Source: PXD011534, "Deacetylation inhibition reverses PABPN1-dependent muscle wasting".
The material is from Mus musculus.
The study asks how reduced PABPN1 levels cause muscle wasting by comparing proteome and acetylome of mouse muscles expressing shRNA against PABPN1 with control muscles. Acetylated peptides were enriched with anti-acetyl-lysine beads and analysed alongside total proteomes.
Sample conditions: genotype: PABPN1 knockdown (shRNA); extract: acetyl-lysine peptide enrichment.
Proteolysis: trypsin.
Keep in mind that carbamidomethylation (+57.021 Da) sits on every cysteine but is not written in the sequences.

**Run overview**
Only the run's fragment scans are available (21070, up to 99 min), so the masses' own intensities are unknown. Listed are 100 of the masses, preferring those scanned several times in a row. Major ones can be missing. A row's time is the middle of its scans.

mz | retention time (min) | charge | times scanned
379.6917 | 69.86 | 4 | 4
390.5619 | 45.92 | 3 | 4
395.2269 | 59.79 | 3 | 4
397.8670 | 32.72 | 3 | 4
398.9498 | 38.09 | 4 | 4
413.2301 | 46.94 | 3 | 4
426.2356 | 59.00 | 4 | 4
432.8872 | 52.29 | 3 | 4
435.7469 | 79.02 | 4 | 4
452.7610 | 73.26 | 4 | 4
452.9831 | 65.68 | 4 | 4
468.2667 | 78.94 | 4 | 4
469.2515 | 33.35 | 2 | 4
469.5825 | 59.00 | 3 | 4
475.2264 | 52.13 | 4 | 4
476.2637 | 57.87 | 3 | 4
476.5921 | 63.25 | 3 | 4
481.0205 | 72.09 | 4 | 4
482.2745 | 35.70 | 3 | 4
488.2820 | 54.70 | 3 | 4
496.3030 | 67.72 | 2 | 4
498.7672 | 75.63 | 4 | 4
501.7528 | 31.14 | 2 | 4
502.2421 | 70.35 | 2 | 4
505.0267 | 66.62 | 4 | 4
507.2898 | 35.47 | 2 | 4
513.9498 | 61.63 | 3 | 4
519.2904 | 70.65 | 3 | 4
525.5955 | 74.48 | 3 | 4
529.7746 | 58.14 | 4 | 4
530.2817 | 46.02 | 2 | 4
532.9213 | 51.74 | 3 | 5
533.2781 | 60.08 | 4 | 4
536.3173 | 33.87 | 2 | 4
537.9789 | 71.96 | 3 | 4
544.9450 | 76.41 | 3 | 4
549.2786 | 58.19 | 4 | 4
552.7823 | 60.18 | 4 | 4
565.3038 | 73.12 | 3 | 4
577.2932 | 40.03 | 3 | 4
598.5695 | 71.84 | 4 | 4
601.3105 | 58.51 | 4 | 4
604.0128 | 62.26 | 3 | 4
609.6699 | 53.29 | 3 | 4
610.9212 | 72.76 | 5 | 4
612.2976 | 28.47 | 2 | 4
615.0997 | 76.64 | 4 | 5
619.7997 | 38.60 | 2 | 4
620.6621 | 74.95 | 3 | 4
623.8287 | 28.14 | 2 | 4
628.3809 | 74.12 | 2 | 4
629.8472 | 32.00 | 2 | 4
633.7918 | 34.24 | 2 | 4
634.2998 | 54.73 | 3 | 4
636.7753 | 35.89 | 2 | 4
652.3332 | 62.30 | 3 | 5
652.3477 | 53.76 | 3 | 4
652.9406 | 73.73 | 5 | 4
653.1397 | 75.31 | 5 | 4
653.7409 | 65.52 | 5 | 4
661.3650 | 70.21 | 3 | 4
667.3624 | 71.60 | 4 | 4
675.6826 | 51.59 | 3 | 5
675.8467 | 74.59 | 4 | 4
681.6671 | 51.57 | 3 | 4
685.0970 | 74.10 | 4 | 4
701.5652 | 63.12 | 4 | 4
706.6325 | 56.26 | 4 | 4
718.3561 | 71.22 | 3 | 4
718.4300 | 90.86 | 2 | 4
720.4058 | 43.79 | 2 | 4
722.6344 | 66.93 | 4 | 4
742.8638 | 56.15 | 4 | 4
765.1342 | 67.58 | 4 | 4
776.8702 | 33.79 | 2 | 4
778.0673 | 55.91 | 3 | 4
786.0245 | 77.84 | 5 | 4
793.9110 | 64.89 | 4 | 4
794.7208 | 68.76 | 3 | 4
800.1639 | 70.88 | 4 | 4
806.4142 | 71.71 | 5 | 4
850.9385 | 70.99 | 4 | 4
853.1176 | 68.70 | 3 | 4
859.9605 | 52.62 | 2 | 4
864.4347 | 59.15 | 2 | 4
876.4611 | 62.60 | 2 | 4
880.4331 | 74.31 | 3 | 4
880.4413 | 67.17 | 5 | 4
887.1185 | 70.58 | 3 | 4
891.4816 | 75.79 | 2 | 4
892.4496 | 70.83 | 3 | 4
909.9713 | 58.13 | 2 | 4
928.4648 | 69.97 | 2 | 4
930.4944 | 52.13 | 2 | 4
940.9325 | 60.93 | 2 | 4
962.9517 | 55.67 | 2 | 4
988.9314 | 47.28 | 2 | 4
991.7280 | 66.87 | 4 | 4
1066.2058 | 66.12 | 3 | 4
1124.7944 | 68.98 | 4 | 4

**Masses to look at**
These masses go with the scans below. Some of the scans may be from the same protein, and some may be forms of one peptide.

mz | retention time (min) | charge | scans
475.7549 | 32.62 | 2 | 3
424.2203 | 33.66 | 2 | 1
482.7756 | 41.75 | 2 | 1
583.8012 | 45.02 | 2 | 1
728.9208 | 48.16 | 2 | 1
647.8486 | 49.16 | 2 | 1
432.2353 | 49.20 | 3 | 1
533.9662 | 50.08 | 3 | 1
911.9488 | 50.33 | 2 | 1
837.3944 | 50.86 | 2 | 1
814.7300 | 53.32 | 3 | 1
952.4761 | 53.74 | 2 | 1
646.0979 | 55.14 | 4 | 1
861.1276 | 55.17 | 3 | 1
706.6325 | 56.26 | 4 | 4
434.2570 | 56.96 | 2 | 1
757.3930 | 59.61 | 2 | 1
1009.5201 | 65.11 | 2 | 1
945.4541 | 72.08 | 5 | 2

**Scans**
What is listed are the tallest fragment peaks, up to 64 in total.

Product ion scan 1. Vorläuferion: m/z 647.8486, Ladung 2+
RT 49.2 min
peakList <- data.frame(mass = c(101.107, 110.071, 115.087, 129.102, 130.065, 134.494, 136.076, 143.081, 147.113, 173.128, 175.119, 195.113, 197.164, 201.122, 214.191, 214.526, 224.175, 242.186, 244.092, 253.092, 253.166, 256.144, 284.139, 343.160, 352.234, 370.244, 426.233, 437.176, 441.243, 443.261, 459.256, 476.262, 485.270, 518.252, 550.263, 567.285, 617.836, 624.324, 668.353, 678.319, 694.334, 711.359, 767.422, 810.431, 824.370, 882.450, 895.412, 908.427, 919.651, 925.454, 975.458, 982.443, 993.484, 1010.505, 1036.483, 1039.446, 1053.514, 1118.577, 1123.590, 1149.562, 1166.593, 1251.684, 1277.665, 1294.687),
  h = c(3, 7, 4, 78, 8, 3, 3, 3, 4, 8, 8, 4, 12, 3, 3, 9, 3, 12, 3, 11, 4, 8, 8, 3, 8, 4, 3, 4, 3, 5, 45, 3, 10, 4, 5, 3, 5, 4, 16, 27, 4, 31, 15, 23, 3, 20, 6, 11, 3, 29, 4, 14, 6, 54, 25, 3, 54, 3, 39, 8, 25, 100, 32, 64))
Identified fragments: y1 = 175.119; y4 = 624.324; y5 = 711.359; y6 = 810.431; y7 = 925.454; y8 = 1053.514; y9 = 1166.593; b2 = 242.186; b3 = 370.244; b4 = 485.270; y3-NH3 = 476.262; y5-NH3 = 694.334; y7-NH3 = 908.427; y8-NH3 = 1036.483; y8-H2O++ = 518.252; y9-NH3 = 1149.562; b2-H2O = 224.175; b3-H2O = 352.234; a1 = 101.107; a2 = 214.191; parent = 1294.687; int QDV = 343.160
Candidate: KLQDVSMK[+43.0058]FR
Confidence in the match: 90%
Also possible: -

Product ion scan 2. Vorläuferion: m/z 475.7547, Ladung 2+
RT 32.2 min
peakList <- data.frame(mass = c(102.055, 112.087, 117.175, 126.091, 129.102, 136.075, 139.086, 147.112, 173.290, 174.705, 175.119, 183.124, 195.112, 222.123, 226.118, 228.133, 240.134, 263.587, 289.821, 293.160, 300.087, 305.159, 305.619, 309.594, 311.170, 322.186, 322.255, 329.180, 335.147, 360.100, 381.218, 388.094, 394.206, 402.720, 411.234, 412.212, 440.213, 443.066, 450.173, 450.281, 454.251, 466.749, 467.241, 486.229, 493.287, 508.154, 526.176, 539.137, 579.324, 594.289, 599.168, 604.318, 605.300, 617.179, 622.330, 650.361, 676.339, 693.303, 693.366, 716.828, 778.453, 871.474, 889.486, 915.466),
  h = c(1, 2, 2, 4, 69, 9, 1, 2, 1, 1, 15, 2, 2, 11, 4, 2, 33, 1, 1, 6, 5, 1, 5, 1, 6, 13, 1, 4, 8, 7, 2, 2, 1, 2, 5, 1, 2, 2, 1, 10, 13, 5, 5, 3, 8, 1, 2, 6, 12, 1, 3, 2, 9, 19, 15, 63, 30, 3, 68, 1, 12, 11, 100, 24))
Identified fragments: y1 = 175.119; y2 = 322.186; y3 = 493.287; y4 = 622.330; y5 = 693.366; y6++ = 411.234; b3 = 329.180; y2-NH3 = 305.159; y4-H2O = 604.318; y4-NH3 = 605.300; y5-NH3 = 676.339; y6-NH3++ = 402.720; b2-H2O = 240.134; b3-H2O = 311.170; b4-H2O = 440.213; a1 = 102.055; parent-H2O++ = 466.749; parent-NH3++ = 467.241; R-NH3 immonium = 112.087
Candidate: EKAEK[+43.0058]FR
Confidence in the match: 90%
Also possible: -

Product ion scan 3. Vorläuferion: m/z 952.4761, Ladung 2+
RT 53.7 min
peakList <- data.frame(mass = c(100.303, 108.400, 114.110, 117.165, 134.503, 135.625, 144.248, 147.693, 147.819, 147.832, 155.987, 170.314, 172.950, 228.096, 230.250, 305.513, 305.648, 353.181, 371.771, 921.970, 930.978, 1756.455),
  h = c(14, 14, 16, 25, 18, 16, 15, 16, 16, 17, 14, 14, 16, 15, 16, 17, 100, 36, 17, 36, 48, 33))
Identified fragments: nothing assigned
Candidate: unidentified

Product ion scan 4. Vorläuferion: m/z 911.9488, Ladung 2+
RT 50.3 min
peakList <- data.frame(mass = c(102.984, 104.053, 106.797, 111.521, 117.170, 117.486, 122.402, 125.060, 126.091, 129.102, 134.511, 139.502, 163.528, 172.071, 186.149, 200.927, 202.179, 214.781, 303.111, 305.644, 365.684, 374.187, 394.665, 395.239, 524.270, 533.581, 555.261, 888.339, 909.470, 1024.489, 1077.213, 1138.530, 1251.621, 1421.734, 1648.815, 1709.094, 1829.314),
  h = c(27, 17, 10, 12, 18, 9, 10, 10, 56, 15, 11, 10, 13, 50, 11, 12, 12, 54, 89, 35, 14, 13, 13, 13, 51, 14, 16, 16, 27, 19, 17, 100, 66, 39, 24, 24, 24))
Identified fragments: y4 = 524.270; y8 = 909.470; y9 = 1024.489; y10 = 1138.530; y11 = 1251.621; y12 = 1421.734; b2 = 172.071; b3 = 303.111; y1-H2O = 129.102; b5-NH3 = 555.261; M immonium = 104.053; K(ac)-NH3 immonium = 126.091
Candidate: GNMVK[+42.0106]LNDGSQITFEK
Confidence in the match: 99%
Also possible: -

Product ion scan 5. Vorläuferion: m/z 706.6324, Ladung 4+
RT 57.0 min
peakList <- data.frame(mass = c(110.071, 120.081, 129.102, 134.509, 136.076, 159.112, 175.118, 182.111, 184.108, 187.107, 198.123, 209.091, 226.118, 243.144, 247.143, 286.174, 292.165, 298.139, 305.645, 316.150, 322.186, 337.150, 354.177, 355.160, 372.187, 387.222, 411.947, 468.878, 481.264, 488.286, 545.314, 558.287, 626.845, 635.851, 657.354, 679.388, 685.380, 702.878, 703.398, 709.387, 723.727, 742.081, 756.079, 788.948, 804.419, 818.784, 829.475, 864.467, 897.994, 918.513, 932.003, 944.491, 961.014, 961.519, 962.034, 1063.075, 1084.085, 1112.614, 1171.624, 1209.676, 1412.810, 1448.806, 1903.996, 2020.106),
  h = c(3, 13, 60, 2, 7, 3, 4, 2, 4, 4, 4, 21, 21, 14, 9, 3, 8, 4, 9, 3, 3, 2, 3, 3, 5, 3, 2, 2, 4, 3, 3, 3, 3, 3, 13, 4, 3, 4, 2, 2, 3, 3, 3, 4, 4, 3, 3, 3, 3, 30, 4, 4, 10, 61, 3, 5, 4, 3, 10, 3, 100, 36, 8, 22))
Identified fragments: y1 = 175.118; y2 = 322.186; y3++ = 247.143; y4+++ = 198.123; y5 = 679.388; y7 = 864.467; y8 = 961.519; y8++ = 481.264; y9++ = 545.314; y10++ = 626.845; y12 = 1448.806; y13++ = 788.948; y16++ = 961.014; y17 = 2020.106; y18++ = 1084.085; y19+++ = 756.079; b2 = 243.144; b3 = 372.187; b5 = 558.287; b6 = 657.354; b7 = 804.419; b16++ = 932.003; y8-NH3 = 944.491; y16-NH3 = 1903.996; b2-NH3 = 226.118; b3-H2O = 354.177; b3-NH3 = 355.160; int SV-CO = 159.112; int SV = 187.107; int SVV = 286.174; int YK = 292.165; int ESV-H2O = 298.139; int ESV = 316.150; int KPVY = 488.286; F immonium = 120.081; Y immonium = 136.076
Candidate: NKESVVFVQTDKPVYKPGQSVK[+43.0058]FR
Confidence in the match: 85%
Also possible: -

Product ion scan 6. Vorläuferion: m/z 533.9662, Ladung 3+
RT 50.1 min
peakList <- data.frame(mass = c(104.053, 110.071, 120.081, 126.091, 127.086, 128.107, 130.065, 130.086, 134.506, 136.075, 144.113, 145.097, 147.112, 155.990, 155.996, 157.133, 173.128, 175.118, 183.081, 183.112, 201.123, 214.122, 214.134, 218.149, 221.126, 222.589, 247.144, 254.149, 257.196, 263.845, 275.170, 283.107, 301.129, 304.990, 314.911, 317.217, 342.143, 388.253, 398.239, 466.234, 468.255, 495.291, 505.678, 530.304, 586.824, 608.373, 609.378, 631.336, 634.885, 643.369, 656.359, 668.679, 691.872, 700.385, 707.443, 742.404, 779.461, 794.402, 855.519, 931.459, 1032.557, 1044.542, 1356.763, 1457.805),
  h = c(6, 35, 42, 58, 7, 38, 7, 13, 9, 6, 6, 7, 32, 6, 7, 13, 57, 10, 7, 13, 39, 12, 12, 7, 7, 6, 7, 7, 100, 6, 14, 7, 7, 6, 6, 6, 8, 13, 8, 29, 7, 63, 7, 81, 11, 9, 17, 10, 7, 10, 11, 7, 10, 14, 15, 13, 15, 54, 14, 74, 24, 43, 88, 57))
Identified fragments: y1 = 147.112; y2 = 218.149; y3 = 275.170; y4 = 388.253; y6 = 631.336; y7 = 794.402; y8 = 931.459; y8++ = 466.234; y9 = 1044.542; b2 = 201.123; y1-NH3 = 130.086; b2-H2O = 183.112; b3-H2O = 254.149; a2 = 173.128; H immonium = 110.071; K(ac)-NH3 immonium = 126.091; Y immonium = 136.075
Candidate: VTALK[+42.0106]LHYNELGAK picked at isotope +1
Confidence in the match: 99%
Also possible: -

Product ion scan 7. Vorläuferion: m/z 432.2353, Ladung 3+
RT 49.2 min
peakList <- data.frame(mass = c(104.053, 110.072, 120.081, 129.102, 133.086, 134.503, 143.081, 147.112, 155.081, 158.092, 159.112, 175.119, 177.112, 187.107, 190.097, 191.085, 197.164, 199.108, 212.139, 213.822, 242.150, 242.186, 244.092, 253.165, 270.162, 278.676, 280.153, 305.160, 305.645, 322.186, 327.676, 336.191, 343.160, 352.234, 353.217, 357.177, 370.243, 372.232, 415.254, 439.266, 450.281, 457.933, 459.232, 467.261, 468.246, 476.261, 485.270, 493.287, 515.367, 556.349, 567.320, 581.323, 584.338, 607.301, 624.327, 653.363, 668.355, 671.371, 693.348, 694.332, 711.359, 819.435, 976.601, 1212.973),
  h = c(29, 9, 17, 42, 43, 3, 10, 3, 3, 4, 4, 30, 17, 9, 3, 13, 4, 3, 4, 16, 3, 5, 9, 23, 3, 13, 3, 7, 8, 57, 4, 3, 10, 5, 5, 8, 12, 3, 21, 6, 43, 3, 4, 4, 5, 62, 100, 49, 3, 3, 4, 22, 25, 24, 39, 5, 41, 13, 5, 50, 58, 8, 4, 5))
The same neutral mass as scan 1, at another charge and at about the same time. The peaks in common include scan 1's b2, b3, b4, y1, y4 and y5.
Identified fragments: y1 = 175.119; y2 = 322.186; y3 = 493.287; y4 = 624.327; y5 = 711.359; b2 = 242.186; b3 = 370.243; b4 = 485.270; b5 = 584.338; b6 = 671.371; b6++ = 336.191; y1-NH3 = 158.092; y2-NH3 = 305.160; y3-NH3 = 476.261; y4-NH3 = 607.301; y5-H2O = 693.348; y5-NH3 = 694.332; b3-H2O = 352.234; b3-NH3 = 353.217; b3-NH3++ = 177.112; b4-H2O = 467.261; b4-NH3 = 468.246; b6-H2O = 653.363; b6-NH3++ = 327.676; int VS-CO = 159.112; int VS = 187.107; int LQ = 242.150; int QD = 244.092; int QDV = 343.160; int LQD = 357.177; M immonium = 104.053; F immonium = 120.081
Candidate: KLQDVSMK[+43.0058]FR
Confidence in the match: 90%
Also possible: -

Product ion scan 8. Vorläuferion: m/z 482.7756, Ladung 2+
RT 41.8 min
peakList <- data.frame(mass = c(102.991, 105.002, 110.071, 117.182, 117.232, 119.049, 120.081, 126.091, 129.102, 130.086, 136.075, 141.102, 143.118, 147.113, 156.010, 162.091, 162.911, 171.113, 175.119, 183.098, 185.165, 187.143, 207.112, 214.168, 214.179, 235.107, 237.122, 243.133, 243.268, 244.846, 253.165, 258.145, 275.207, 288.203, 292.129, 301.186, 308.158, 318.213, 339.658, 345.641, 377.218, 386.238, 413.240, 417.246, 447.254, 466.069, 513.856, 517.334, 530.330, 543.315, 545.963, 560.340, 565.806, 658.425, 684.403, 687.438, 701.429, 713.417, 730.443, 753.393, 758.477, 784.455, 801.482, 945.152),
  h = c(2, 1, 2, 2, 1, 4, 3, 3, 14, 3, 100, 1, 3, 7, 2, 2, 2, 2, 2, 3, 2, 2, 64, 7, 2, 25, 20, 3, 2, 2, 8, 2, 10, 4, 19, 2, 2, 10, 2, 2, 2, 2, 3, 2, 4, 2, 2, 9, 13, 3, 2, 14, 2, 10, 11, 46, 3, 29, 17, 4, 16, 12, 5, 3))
Identified fragments: y1 = 147.113; y2 = 318.213; y3 = 447.254; y4 = 560.340; y6 = 730.443; y7 = 801.482; b2 = 235.107; b3 = 292.129; y1-H2O = 129.102; y1-NH3 = 130.086; y2-NH3 = 301.186; y4-NH3 = 543.315; y6-NH3 = 713.417; y7-NH3 = 784.455; a2 = 207.112; int GL-CO = 143.118; int GL = 171.113; int LE = 243.133; int GLLE = 413.240; Y immonium = 136.075
Candidate: YAGLLEK[+43.0058]K
Confidence in the match: 90%
Also possible: -

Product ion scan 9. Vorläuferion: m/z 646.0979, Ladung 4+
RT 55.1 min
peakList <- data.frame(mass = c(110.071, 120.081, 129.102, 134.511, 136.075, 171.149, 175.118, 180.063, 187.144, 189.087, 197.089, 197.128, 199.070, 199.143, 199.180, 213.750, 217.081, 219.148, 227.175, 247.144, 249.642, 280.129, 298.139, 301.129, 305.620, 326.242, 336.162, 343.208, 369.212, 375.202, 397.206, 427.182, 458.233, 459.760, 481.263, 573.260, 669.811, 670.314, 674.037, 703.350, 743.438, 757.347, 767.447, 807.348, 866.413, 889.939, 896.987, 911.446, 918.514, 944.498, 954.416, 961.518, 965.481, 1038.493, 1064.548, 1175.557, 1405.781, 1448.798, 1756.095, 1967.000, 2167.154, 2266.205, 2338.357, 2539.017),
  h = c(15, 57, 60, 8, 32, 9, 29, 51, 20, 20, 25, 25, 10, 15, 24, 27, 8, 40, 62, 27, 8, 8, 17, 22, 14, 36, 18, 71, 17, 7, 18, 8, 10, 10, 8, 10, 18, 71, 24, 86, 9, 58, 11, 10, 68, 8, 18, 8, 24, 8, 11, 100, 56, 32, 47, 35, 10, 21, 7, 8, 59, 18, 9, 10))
Identified fragments: y1 = 175.118; y3++ = 247.144; y8 = 961.518; y8++ = 481.263; y12 = 1448.798; y15++ = 896.987; y17+++ = 674.037; y18 = 2167.154; b2 = 217.081; y8-NH3 = 944.498; b2-H2O = 199.070; b3-H2O = 298.139; b4-H2O = 397.206; a2 = 189.087; int FVQ = 375.202; F immonium = 120.081; Y immonium = 136.075
Candidate: ESVVFVQTDKPVYKPGQSVK[+43.0058]FR
Confidence in the match: 35%
Also possible: -

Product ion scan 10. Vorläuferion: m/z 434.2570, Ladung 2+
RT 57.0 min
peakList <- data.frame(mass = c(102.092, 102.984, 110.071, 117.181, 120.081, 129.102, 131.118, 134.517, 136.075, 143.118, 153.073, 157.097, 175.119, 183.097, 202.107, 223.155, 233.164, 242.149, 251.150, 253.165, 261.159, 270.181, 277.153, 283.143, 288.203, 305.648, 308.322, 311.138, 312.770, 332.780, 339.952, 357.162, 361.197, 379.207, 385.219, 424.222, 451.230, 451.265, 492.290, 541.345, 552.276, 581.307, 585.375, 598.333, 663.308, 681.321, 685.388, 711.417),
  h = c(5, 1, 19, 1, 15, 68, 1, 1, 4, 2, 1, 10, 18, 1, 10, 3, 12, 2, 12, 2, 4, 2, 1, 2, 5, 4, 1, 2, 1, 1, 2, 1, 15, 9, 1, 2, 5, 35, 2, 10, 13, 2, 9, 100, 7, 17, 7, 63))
Identified fragments: y1 = 175.119; y2 = 288.203; y3 = 451.265; y4 = 598.333; y5 = 711.417; b2 = 157.097; b3 = 270.181; y4-NH3 = 581.307; a2 = 129.102; int IF-CO = 233.164; int IF = 261.159; int YL = 277.153; int FY-CO = 283.143; int FY = 311.138; int IFY = 424.222; F immonium = 120.081; Y immonium = 136.075
Candidate: GVIFYLR
Confidence in the match: 95%
Also possible: -
Likely also present: HLQLKETFER (3+, m/z 434.24): b2 = 251.150; b3 = 379.207; y3 = 451.230; b4 = 492.290; y4 = 552.276; y5 = 681.321

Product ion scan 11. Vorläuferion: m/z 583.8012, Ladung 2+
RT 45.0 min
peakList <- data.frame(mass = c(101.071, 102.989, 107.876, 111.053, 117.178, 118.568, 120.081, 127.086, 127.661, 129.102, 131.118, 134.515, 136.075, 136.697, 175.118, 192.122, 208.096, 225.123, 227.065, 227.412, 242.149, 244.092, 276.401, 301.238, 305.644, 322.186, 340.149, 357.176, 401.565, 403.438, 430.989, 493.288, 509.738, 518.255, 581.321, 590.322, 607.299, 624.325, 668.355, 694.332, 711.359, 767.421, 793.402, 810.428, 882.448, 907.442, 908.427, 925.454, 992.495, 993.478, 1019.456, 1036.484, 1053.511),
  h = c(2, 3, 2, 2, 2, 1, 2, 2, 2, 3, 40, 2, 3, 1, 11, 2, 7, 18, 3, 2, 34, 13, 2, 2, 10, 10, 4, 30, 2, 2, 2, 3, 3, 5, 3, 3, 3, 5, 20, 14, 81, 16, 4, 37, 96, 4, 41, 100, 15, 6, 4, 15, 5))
Against scan 1, the neutral mass is about 128.09 Da lighter. Recurring here: scan 1's y1, y4, y5, y6, y7 and y8. Shifted by that mass: scan 1's b3 to 242.149 (b2 here), b4 to 357.176 (b3 here).
Identified fragments: y1 = 175.118; y2 = 322.186; y3 = 493.288; y4 = 624.325; y5 = 711.359; y6 = 810.428; y7 = 925.454; y8 = 1053.511; b2 = 242.149; b3 = 357.176; y4-NH3 = 607.299; y5-NH3 = 694.332; y6-NH3 = 793.402; y7-H2O = 907.442; y7-NH3 = 908.427; y8-NH3 = 1036.484; y8-H2O++ = 518.255; b2-NH3 = 225.123; b3-NH3 = 340.149; int QD = 244.092; Q immonium = 101.071; F immonium = 120.081
Candidate: LQDVSMK[+43.0058]FR
Confidence in the match: 90%
Also possible: -

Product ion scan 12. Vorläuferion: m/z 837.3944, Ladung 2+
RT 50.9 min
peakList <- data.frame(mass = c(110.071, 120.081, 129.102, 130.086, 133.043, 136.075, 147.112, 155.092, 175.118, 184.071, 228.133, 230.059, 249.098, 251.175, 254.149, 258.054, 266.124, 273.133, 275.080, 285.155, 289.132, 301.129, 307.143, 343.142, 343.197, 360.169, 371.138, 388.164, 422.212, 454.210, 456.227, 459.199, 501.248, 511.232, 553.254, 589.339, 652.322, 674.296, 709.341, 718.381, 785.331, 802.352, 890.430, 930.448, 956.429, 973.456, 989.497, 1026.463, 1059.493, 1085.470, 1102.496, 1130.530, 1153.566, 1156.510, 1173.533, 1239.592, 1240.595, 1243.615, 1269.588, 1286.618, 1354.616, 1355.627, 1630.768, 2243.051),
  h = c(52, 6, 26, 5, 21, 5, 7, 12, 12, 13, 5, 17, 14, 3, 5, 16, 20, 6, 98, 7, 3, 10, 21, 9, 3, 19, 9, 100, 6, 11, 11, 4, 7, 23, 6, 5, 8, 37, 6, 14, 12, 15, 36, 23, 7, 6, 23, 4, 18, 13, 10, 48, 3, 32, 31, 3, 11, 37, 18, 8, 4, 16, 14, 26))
Identified fragments: y1 = 147.112; y2 = 307.143; y3 = 454.210; y4 = 511.232; y5 = 674.296; y6 = 802.352; y7 = 973.456; y8 = 1102.496; y9 = 1173.533; y10 = 1286.618; b2 = 275.080; b3 = 388.164; b4 = 501.248; y1-H2O = 129.102; y1-NH3 = 130.086; y2-H2O = 289.132; y6-NH3 = 785.331; y7-NH3 = 956.429; y8-NH3 = 1085.470; y9-NH3 = 1156.510; y10-NH3 = 1269.588; b2-NH3 = 258.054; b3-NH3 = 371.138; a1 = 133.043; a3 = 360.169; int NL = 228.133; F immonium = 120.081; Y immonium = 136.075
Candidate: CNLLAEK[+43.0058]QYGFCK
Confidence in the match: 90%
Also possible: -

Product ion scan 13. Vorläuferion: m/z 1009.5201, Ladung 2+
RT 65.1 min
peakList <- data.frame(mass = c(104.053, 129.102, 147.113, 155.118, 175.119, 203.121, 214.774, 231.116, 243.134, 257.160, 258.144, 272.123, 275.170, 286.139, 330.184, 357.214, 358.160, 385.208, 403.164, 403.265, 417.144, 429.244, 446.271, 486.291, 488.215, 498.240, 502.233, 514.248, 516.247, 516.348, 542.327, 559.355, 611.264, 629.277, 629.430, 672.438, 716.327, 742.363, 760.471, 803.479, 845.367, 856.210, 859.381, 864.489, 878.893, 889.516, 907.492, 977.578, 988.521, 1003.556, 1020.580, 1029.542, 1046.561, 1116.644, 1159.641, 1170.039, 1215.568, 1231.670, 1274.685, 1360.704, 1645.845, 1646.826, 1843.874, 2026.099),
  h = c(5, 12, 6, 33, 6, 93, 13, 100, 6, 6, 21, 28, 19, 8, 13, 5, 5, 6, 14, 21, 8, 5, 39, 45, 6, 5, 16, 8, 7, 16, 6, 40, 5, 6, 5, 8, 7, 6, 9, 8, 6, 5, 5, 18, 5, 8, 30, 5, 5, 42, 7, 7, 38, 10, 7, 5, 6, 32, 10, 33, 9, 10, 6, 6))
Identified fragments: y1 = 147.113; y2 = 275.170; y3 = 446.271; y4 = 559.355; y5 = 672.438; y6 = 803.479; y8 = 1046.561; y9 = 1159.641; y10 = 1274.685; b2 = 231.116; b3 = 330.184; b5 = 502.233; b8 = 859.381; y1-H2O = 129.102; y2-H2O = 257.160; y2-NH3 = 258.144; y3-NH3 = 429.244; y4-NH3 = 542.327; y8-NH3 = 1029.542; a2 = 203.121; int LE = 243.134; int VGD = 272.123; int GDL = 286.139; int DLE = 358.160; int VGDL = 385.208; int MVGD = 403.164; int INEM = 488.215; M immonium = 104.053
Candidate: VMVGDLEDINEMIIK[+43.0058]QK
Confidence in the match: 90%
Also possible: -

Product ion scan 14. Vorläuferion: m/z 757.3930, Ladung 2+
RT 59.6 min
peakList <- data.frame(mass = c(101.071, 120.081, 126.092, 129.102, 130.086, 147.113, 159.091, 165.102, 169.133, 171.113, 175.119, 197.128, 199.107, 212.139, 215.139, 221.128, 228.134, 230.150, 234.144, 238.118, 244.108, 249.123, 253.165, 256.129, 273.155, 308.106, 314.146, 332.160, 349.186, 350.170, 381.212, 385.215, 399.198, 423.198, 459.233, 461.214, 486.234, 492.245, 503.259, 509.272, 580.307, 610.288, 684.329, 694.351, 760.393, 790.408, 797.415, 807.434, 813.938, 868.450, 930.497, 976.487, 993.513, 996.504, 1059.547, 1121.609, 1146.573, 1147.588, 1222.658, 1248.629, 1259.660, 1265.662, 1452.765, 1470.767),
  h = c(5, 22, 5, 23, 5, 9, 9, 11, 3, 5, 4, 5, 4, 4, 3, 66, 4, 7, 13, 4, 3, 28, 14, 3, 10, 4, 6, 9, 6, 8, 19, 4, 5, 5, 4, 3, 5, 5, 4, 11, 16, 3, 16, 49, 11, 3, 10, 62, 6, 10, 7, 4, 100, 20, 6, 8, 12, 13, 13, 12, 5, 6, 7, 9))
Identified fragments: y1 = 147.113; y2 = 234.144; y3 = 381.212; y4 = 509.272; y5 = 580.307; y6 = 694.351; y7 = 807.434; y8 = 993.513; y10 = 1265.662; b2 = 249.123; b3 = 350.170; b8++ = 503.259; y1-H2O = 129.102; y1-NH3 = 130.086; y4-NH3 = 492.245; y7-NH3 = 790.408; y8-NH3 = 976.487; y9-NH3 = 1147.588; y10-NH3 = 1248.629; b3-H2O = 332.160; a2 = 221.128; int IN = 228.134; int TK[+43.0058] = 273.155; int NAQ = 314.146; int TK[+43.0058]W = 459.233; int NAQF = 461.214; Q immonium = 101.071; F immonium = 120.081; W immonium = 159.091
Candidate: TFTK[+43.0058]WINAQFSK
Confidence in the match: 90%
Also possible: -

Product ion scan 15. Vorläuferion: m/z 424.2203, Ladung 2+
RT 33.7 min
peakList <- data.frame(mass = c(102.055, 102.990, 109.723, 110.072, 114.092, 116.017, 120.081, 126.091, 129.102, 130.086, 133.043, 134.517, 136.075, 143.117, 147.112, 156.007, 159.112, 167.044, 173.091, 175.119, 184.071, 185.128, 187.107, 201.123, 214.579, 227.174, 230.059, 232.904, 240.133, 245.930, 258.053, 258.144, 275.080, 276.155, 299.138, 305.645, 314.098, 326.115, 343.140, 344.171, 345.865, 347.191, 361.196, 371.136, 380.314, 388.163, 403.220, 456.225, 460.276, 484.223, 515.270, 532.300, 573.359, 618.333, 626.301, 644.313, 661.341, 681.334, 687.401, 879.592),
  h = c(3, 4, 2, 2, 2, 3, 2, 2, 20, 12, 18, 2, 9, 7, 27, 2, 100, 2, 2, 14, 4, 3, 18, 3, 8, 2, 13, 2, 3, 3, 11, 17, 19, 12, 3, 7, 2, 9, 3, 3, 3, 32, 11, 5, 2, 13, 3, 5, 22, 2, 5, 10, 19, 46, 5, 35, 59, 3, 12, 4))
Relative to scan 12, the neutral mass is about 826.35 Da lighter. The peaks in common include scan 12's b2, b3 and y1. Moved by the same mass: that scan's y8 to 276.155 (y2 here), y9 to 347.191 (y3 here), y10 to 460.276 (y4 here).
Identified fragments: y1 = 147.112; y2 = 276.155; y3 = 347.191; y4 = 460.276; y5 = 573.359; y6 = 687.401; b2 = 275.080; b3 = 388.163; y1-H2O = 129.102; y1-NH3 = 130.086; y2-H2O = 258.144; b2-NH3 = 258.053; b3-NH3 = 371.136; b4-NH3 = 484.223; a1 = 133.043; E immonium = 102.055
Candidate: CNLLAEK
Confidence in the match: 99%
Also possible: -

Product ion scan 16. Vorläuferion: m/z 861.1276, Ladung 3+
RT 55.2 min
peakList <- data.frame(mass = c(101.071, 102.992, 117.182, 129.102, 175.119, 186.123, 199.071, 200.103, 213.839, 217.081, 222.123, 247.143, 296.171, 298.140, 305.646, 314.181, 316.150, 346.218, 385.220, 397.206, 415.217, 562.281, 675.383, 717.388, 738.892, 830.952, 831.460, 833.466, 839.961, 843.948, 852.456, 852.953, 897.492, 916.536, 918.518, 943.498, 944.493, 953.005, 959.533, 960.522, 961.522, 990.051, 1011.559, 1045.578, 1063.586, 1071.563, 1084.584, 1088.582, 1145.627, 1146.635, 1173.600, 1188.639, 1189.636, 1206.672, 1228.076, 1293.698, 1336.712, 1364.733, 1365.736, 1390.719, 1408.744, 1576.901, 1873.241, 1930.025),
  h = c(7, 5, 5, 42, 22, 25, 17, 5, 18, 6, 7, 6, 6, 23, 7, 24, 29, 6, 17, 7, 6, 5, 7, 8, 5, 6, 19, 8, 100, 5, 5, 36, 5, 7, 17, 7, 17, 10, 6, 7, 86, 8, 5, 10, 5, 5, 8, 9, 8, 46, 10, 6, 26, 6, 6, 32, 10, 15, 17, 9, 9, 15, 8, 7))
Identified fragments: y1 = 175.119; y3++ = 247.143; y8 = 961.522; y13 = 1576.901; b2 = 217.081; b3 = 316.150; b4 = 415.217; b5 = 562.281; y8-H2O = 943.498; y8-NH3 = 944.493; b2-H2O = 199.071; b3-H2O = 298.140; b4-H2O = 397.206; Q immonium = 101.071
Candidate: ESVVFVQTDKPVYKPGQSVK[+43.0058]FR
Confidence in the match: 35%
Also possible: -

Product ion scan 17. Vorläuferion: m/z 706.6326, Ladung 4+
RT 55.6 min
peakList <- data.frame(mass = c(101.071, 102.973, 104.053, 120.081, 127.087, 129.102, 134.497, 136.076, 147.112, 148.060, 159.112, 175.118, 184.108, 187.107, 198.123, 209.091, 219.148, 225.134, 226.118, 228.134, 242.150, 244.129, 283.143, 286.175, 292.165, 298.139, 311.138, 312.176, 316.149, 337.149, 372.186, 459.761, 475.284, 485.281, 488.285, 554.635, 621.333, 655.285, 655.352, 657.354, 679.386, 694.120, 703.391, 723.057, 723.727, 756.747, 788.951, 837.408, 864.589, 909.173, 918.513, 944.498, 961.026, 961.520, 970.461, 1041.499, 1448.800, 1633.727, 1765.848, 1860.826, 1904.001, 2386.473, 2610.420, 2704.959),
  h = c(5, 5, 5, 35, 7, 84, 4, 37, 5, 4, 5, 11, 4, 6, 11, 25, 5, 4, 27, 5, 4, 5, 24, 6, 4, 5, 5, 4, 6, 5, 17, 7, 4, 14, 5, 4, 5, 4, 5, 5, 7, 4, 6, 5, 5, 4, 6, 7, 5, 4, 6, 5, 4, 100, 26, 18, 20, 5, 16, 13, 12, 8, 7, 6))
Identified fragments: y1 = 175.118; y4+++ = 198.123; y5 = 679.386; y8 = 961.520; y12 = 1448.800; y13++ = 788.951; y18+++ = 723.057; b3 = 372.186; b6 = 657.354; y8-NH3 = 944.498; y16-NH3 = 1904.001; b2-H2O = 225.134; b2-NH3 = 226.118; int SV-CO = 159.112; int SV = 187.107; int VQ = 228.134; int DK = 244.129; int SVV = 286.175; int YK = 292.165; int ESV-H2O = 298.139; int ESV = 316.149; int KPVY = 488.285; Q immonium = 101.071; F immonium = 120.081; Y immonium = 136.076
Candidate: NKESVVFVQTDKPVYKPGQSVK[+43.0058]FR
Confidence in the match: 40%
Also possible: -

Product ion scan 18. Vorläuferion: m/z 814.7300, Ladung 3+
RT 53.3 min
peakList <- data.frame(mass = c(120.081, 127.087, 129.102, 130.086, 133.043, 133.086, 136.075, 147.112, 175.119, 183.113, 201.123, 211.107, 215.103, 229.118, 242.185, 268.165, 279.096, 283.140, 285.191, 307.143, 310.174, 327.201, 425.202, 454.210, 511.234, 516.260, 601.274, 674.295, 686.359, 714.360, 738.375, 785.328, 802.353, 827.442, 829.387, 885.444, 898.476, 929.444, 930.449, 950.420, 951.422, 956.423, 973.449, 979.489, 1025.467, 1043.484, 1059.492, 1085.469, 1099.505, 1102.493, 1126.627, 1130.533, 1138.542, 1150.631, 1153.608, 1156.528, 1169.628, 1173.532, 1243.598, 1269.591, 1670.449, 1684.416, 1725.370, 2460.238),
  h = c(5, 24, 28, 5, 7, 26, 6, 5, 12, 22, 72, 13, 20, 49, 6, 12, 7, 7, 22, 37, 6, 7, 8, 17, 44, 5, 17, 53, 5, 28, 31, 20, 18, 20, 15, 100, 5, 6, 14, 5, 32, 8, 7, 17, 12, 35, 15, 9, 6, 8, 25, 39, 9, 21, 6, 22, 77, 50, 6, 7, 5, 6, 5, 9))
Against scan 12, the neutral mass is about 768.39 Da heavier. The peaks in common include that scan's y2, y3, y4, y5, y6, y7, y8 and y9. Moved by the same mass: that scan's b2 to 1043.484 (b9 here).
Identified fragments: y1 = 147.112; y2 = 307.143; y3 = 454.210; y4 = 511.234; y5 = 674.295; y6 = 802.353; y7 = 973.449; y8 = 1102.493; y9 = 1173.532; b2 = 229.118; b8 = 929.444; b9 = 1043.484; y1-H2O = 129.102; y1-NH3 = 130.086; y6-NH3 = 785.328; y7-NH3 = 956.423; y8-NH3 = 1085.469; y10-NH3 = 1269.591; b2-H2O = 211.107; b3-H2O = 310.174; b4-H2O = 425.202; b9-H2O = 1025.467; a2 = 201.123; int VD = 215.103; int PTK = 327.201; int KCNL = 516.260; int PTKCN = 601.274; int PTKCNL = 714.360; F immonium = 120.081; C(cam) immonium = 133.043; Y immonium = 136.075
Candidate: EVVDPTKCNLLAEK[+43.0058]QYGFCK
Confidence in the match: 90%
Also possible: -

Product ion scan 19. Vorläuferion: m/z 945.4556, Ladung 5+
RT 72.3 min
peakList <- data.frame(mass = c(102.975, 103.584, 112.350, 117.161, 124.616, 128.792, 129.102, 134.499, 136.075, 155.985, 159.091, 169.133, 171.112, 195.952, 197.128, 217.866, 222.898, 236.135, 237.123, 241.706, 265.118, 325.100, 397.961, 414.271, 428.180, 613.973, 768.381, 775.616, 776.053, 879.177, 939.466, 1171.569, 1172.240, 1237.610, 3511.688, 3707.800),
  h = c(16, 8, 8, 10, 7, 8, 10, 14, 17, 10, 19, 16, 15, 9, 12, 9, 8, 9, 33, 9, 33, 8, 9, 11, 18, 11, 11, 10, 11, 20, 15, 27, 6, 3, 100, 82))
Identified fragments: nothing assigned
Candidate: no peptide assigned

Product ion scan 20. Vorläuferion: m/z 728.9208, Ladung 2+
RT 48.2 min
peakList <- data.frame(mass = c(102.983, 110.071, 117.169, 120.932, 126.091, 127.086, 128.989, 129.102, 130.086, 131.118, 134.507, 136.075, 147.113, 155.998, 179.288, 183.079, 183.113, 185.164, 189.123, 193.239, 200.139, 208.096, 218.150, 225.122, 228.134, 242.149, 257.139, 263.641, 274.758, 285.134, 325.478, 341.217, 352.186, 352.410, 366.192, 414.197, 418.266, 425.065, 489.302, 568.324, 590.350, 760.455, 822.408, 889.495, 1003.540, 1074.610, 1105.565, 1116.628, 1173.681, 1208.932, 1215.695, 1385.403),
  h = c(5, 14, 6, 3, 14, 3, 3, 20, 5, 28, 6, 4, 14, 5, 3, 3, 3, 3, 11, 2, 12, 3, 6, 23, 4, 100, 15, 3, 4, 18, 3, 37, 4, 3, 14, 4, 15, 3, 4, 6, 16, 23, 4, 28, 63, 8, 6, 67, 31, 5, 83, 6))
Identified fragments: y1 = 147.113; y2 = 218.150; y4 = 418.266; y5 = 489.302; y6 = 590.350; y7 = 760.455; y8 = 889.495; y9 = 1003.540; y10 = 1116.628; y11 = 1215.695; b2 = 242.149; b3 = 341.217; y1-H2O = 129.102; y1-NH3 = 130.086; y2-H2O = 200.139; b2-NH3 = 225.122; int QV = 228.134; int NEK[+42.0106] = 414.197; K(ac)-NH3 immonium = 126.091
Candidate: IQVLNEK[+42.0106]TASLAK
Confidence in the match: 99%
Also possible: -

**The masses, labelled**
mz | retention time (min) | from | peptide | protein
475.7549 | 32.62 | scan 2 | EKAEK[+43.0058]FR | Dmd
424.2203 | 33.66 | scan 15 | CNLLAEK | AHSG of Bos taurus, a contaminant
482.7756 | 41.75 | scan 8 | YAGLLEK[+43.0058]K | Pafah1b1
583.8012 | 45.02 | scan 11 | LQDVSMK[+43.0058]FR | Dmd
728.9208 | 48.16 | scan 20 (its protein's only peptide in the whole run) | IQVLNEK[+42.0106]TASLAK | Spta1 (rests on one peptide)
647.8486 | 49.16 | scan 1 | KLQDVSMK[+43.0058]FR | Dmd
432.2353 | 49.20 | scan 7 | KLQDVSMK[+43.0058]FR | Dmd
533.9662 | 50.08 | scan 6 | VTALK[+42.0106]LHYNELGAK picked at isotope +1 | Dmd
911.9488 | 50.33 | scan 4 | GNMVK[+42.0106]LNDGSQITFEK | Aifm1
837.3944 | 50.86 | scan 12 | CNLLAEK[+43.0058]QYGFCK | AHSG of Bos taurus, a contaminant
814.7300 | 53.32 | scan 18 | EVVDPTKCNLLAEK[+43.0058]QYGFCK | AHSG of Bos taurus, a contaminant
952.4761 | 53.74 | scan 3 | unknown | -
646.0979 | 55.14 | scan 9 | ESVVFVQTDKPVYKPGQSVK[+43.0058]FR (only a guess) | Mug1 (or a close relative), if the peptide is right
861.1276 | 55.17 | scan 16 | ESVVFVQTDKPVYKPGQSVK[+43.0058]FR (only a guess) | Mug1 (or a close relative), if the peptide is right
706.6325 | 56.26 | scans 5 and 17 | NKESVVFVQTDKPVYKPGQSVK[+43.0058]FR | Mug1 (or a close relative)
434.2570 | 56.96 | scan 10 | GVIFYLR | Aifm1
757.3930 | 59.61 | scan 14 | TFTK[+43.0058]WINAQFSK | Dmd
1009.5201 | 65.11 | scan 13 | VMVGDLEDINEMIIK[+43.0058]QK | Dmd
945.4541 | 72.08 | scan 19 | unknown | -

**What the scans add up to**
- Scans 1, 2, 6, 7, 11, 13 and 14: 6 peptides of Dystrophin (Dmd, P11531). These scans cover residues 20-31, 771-777, 1452-1461, 1547-1560 and 2491-2507 of its 3678 residues.
- Scans 4 and 10: 2 peptides of Apoptosis-inducing factor 1, mitochondrial (Aifm1, Q9Z0X1). These scans cover residues 239-254 and 562-568 of its 612 residues.
- Scans 12, 15 and 18: 3 peptides of Alpha-2-HS-glycoprotein (AHSG, P12763, Bos taurus), a common contaminant. These scans cover residues 212-231 of its 359 residues.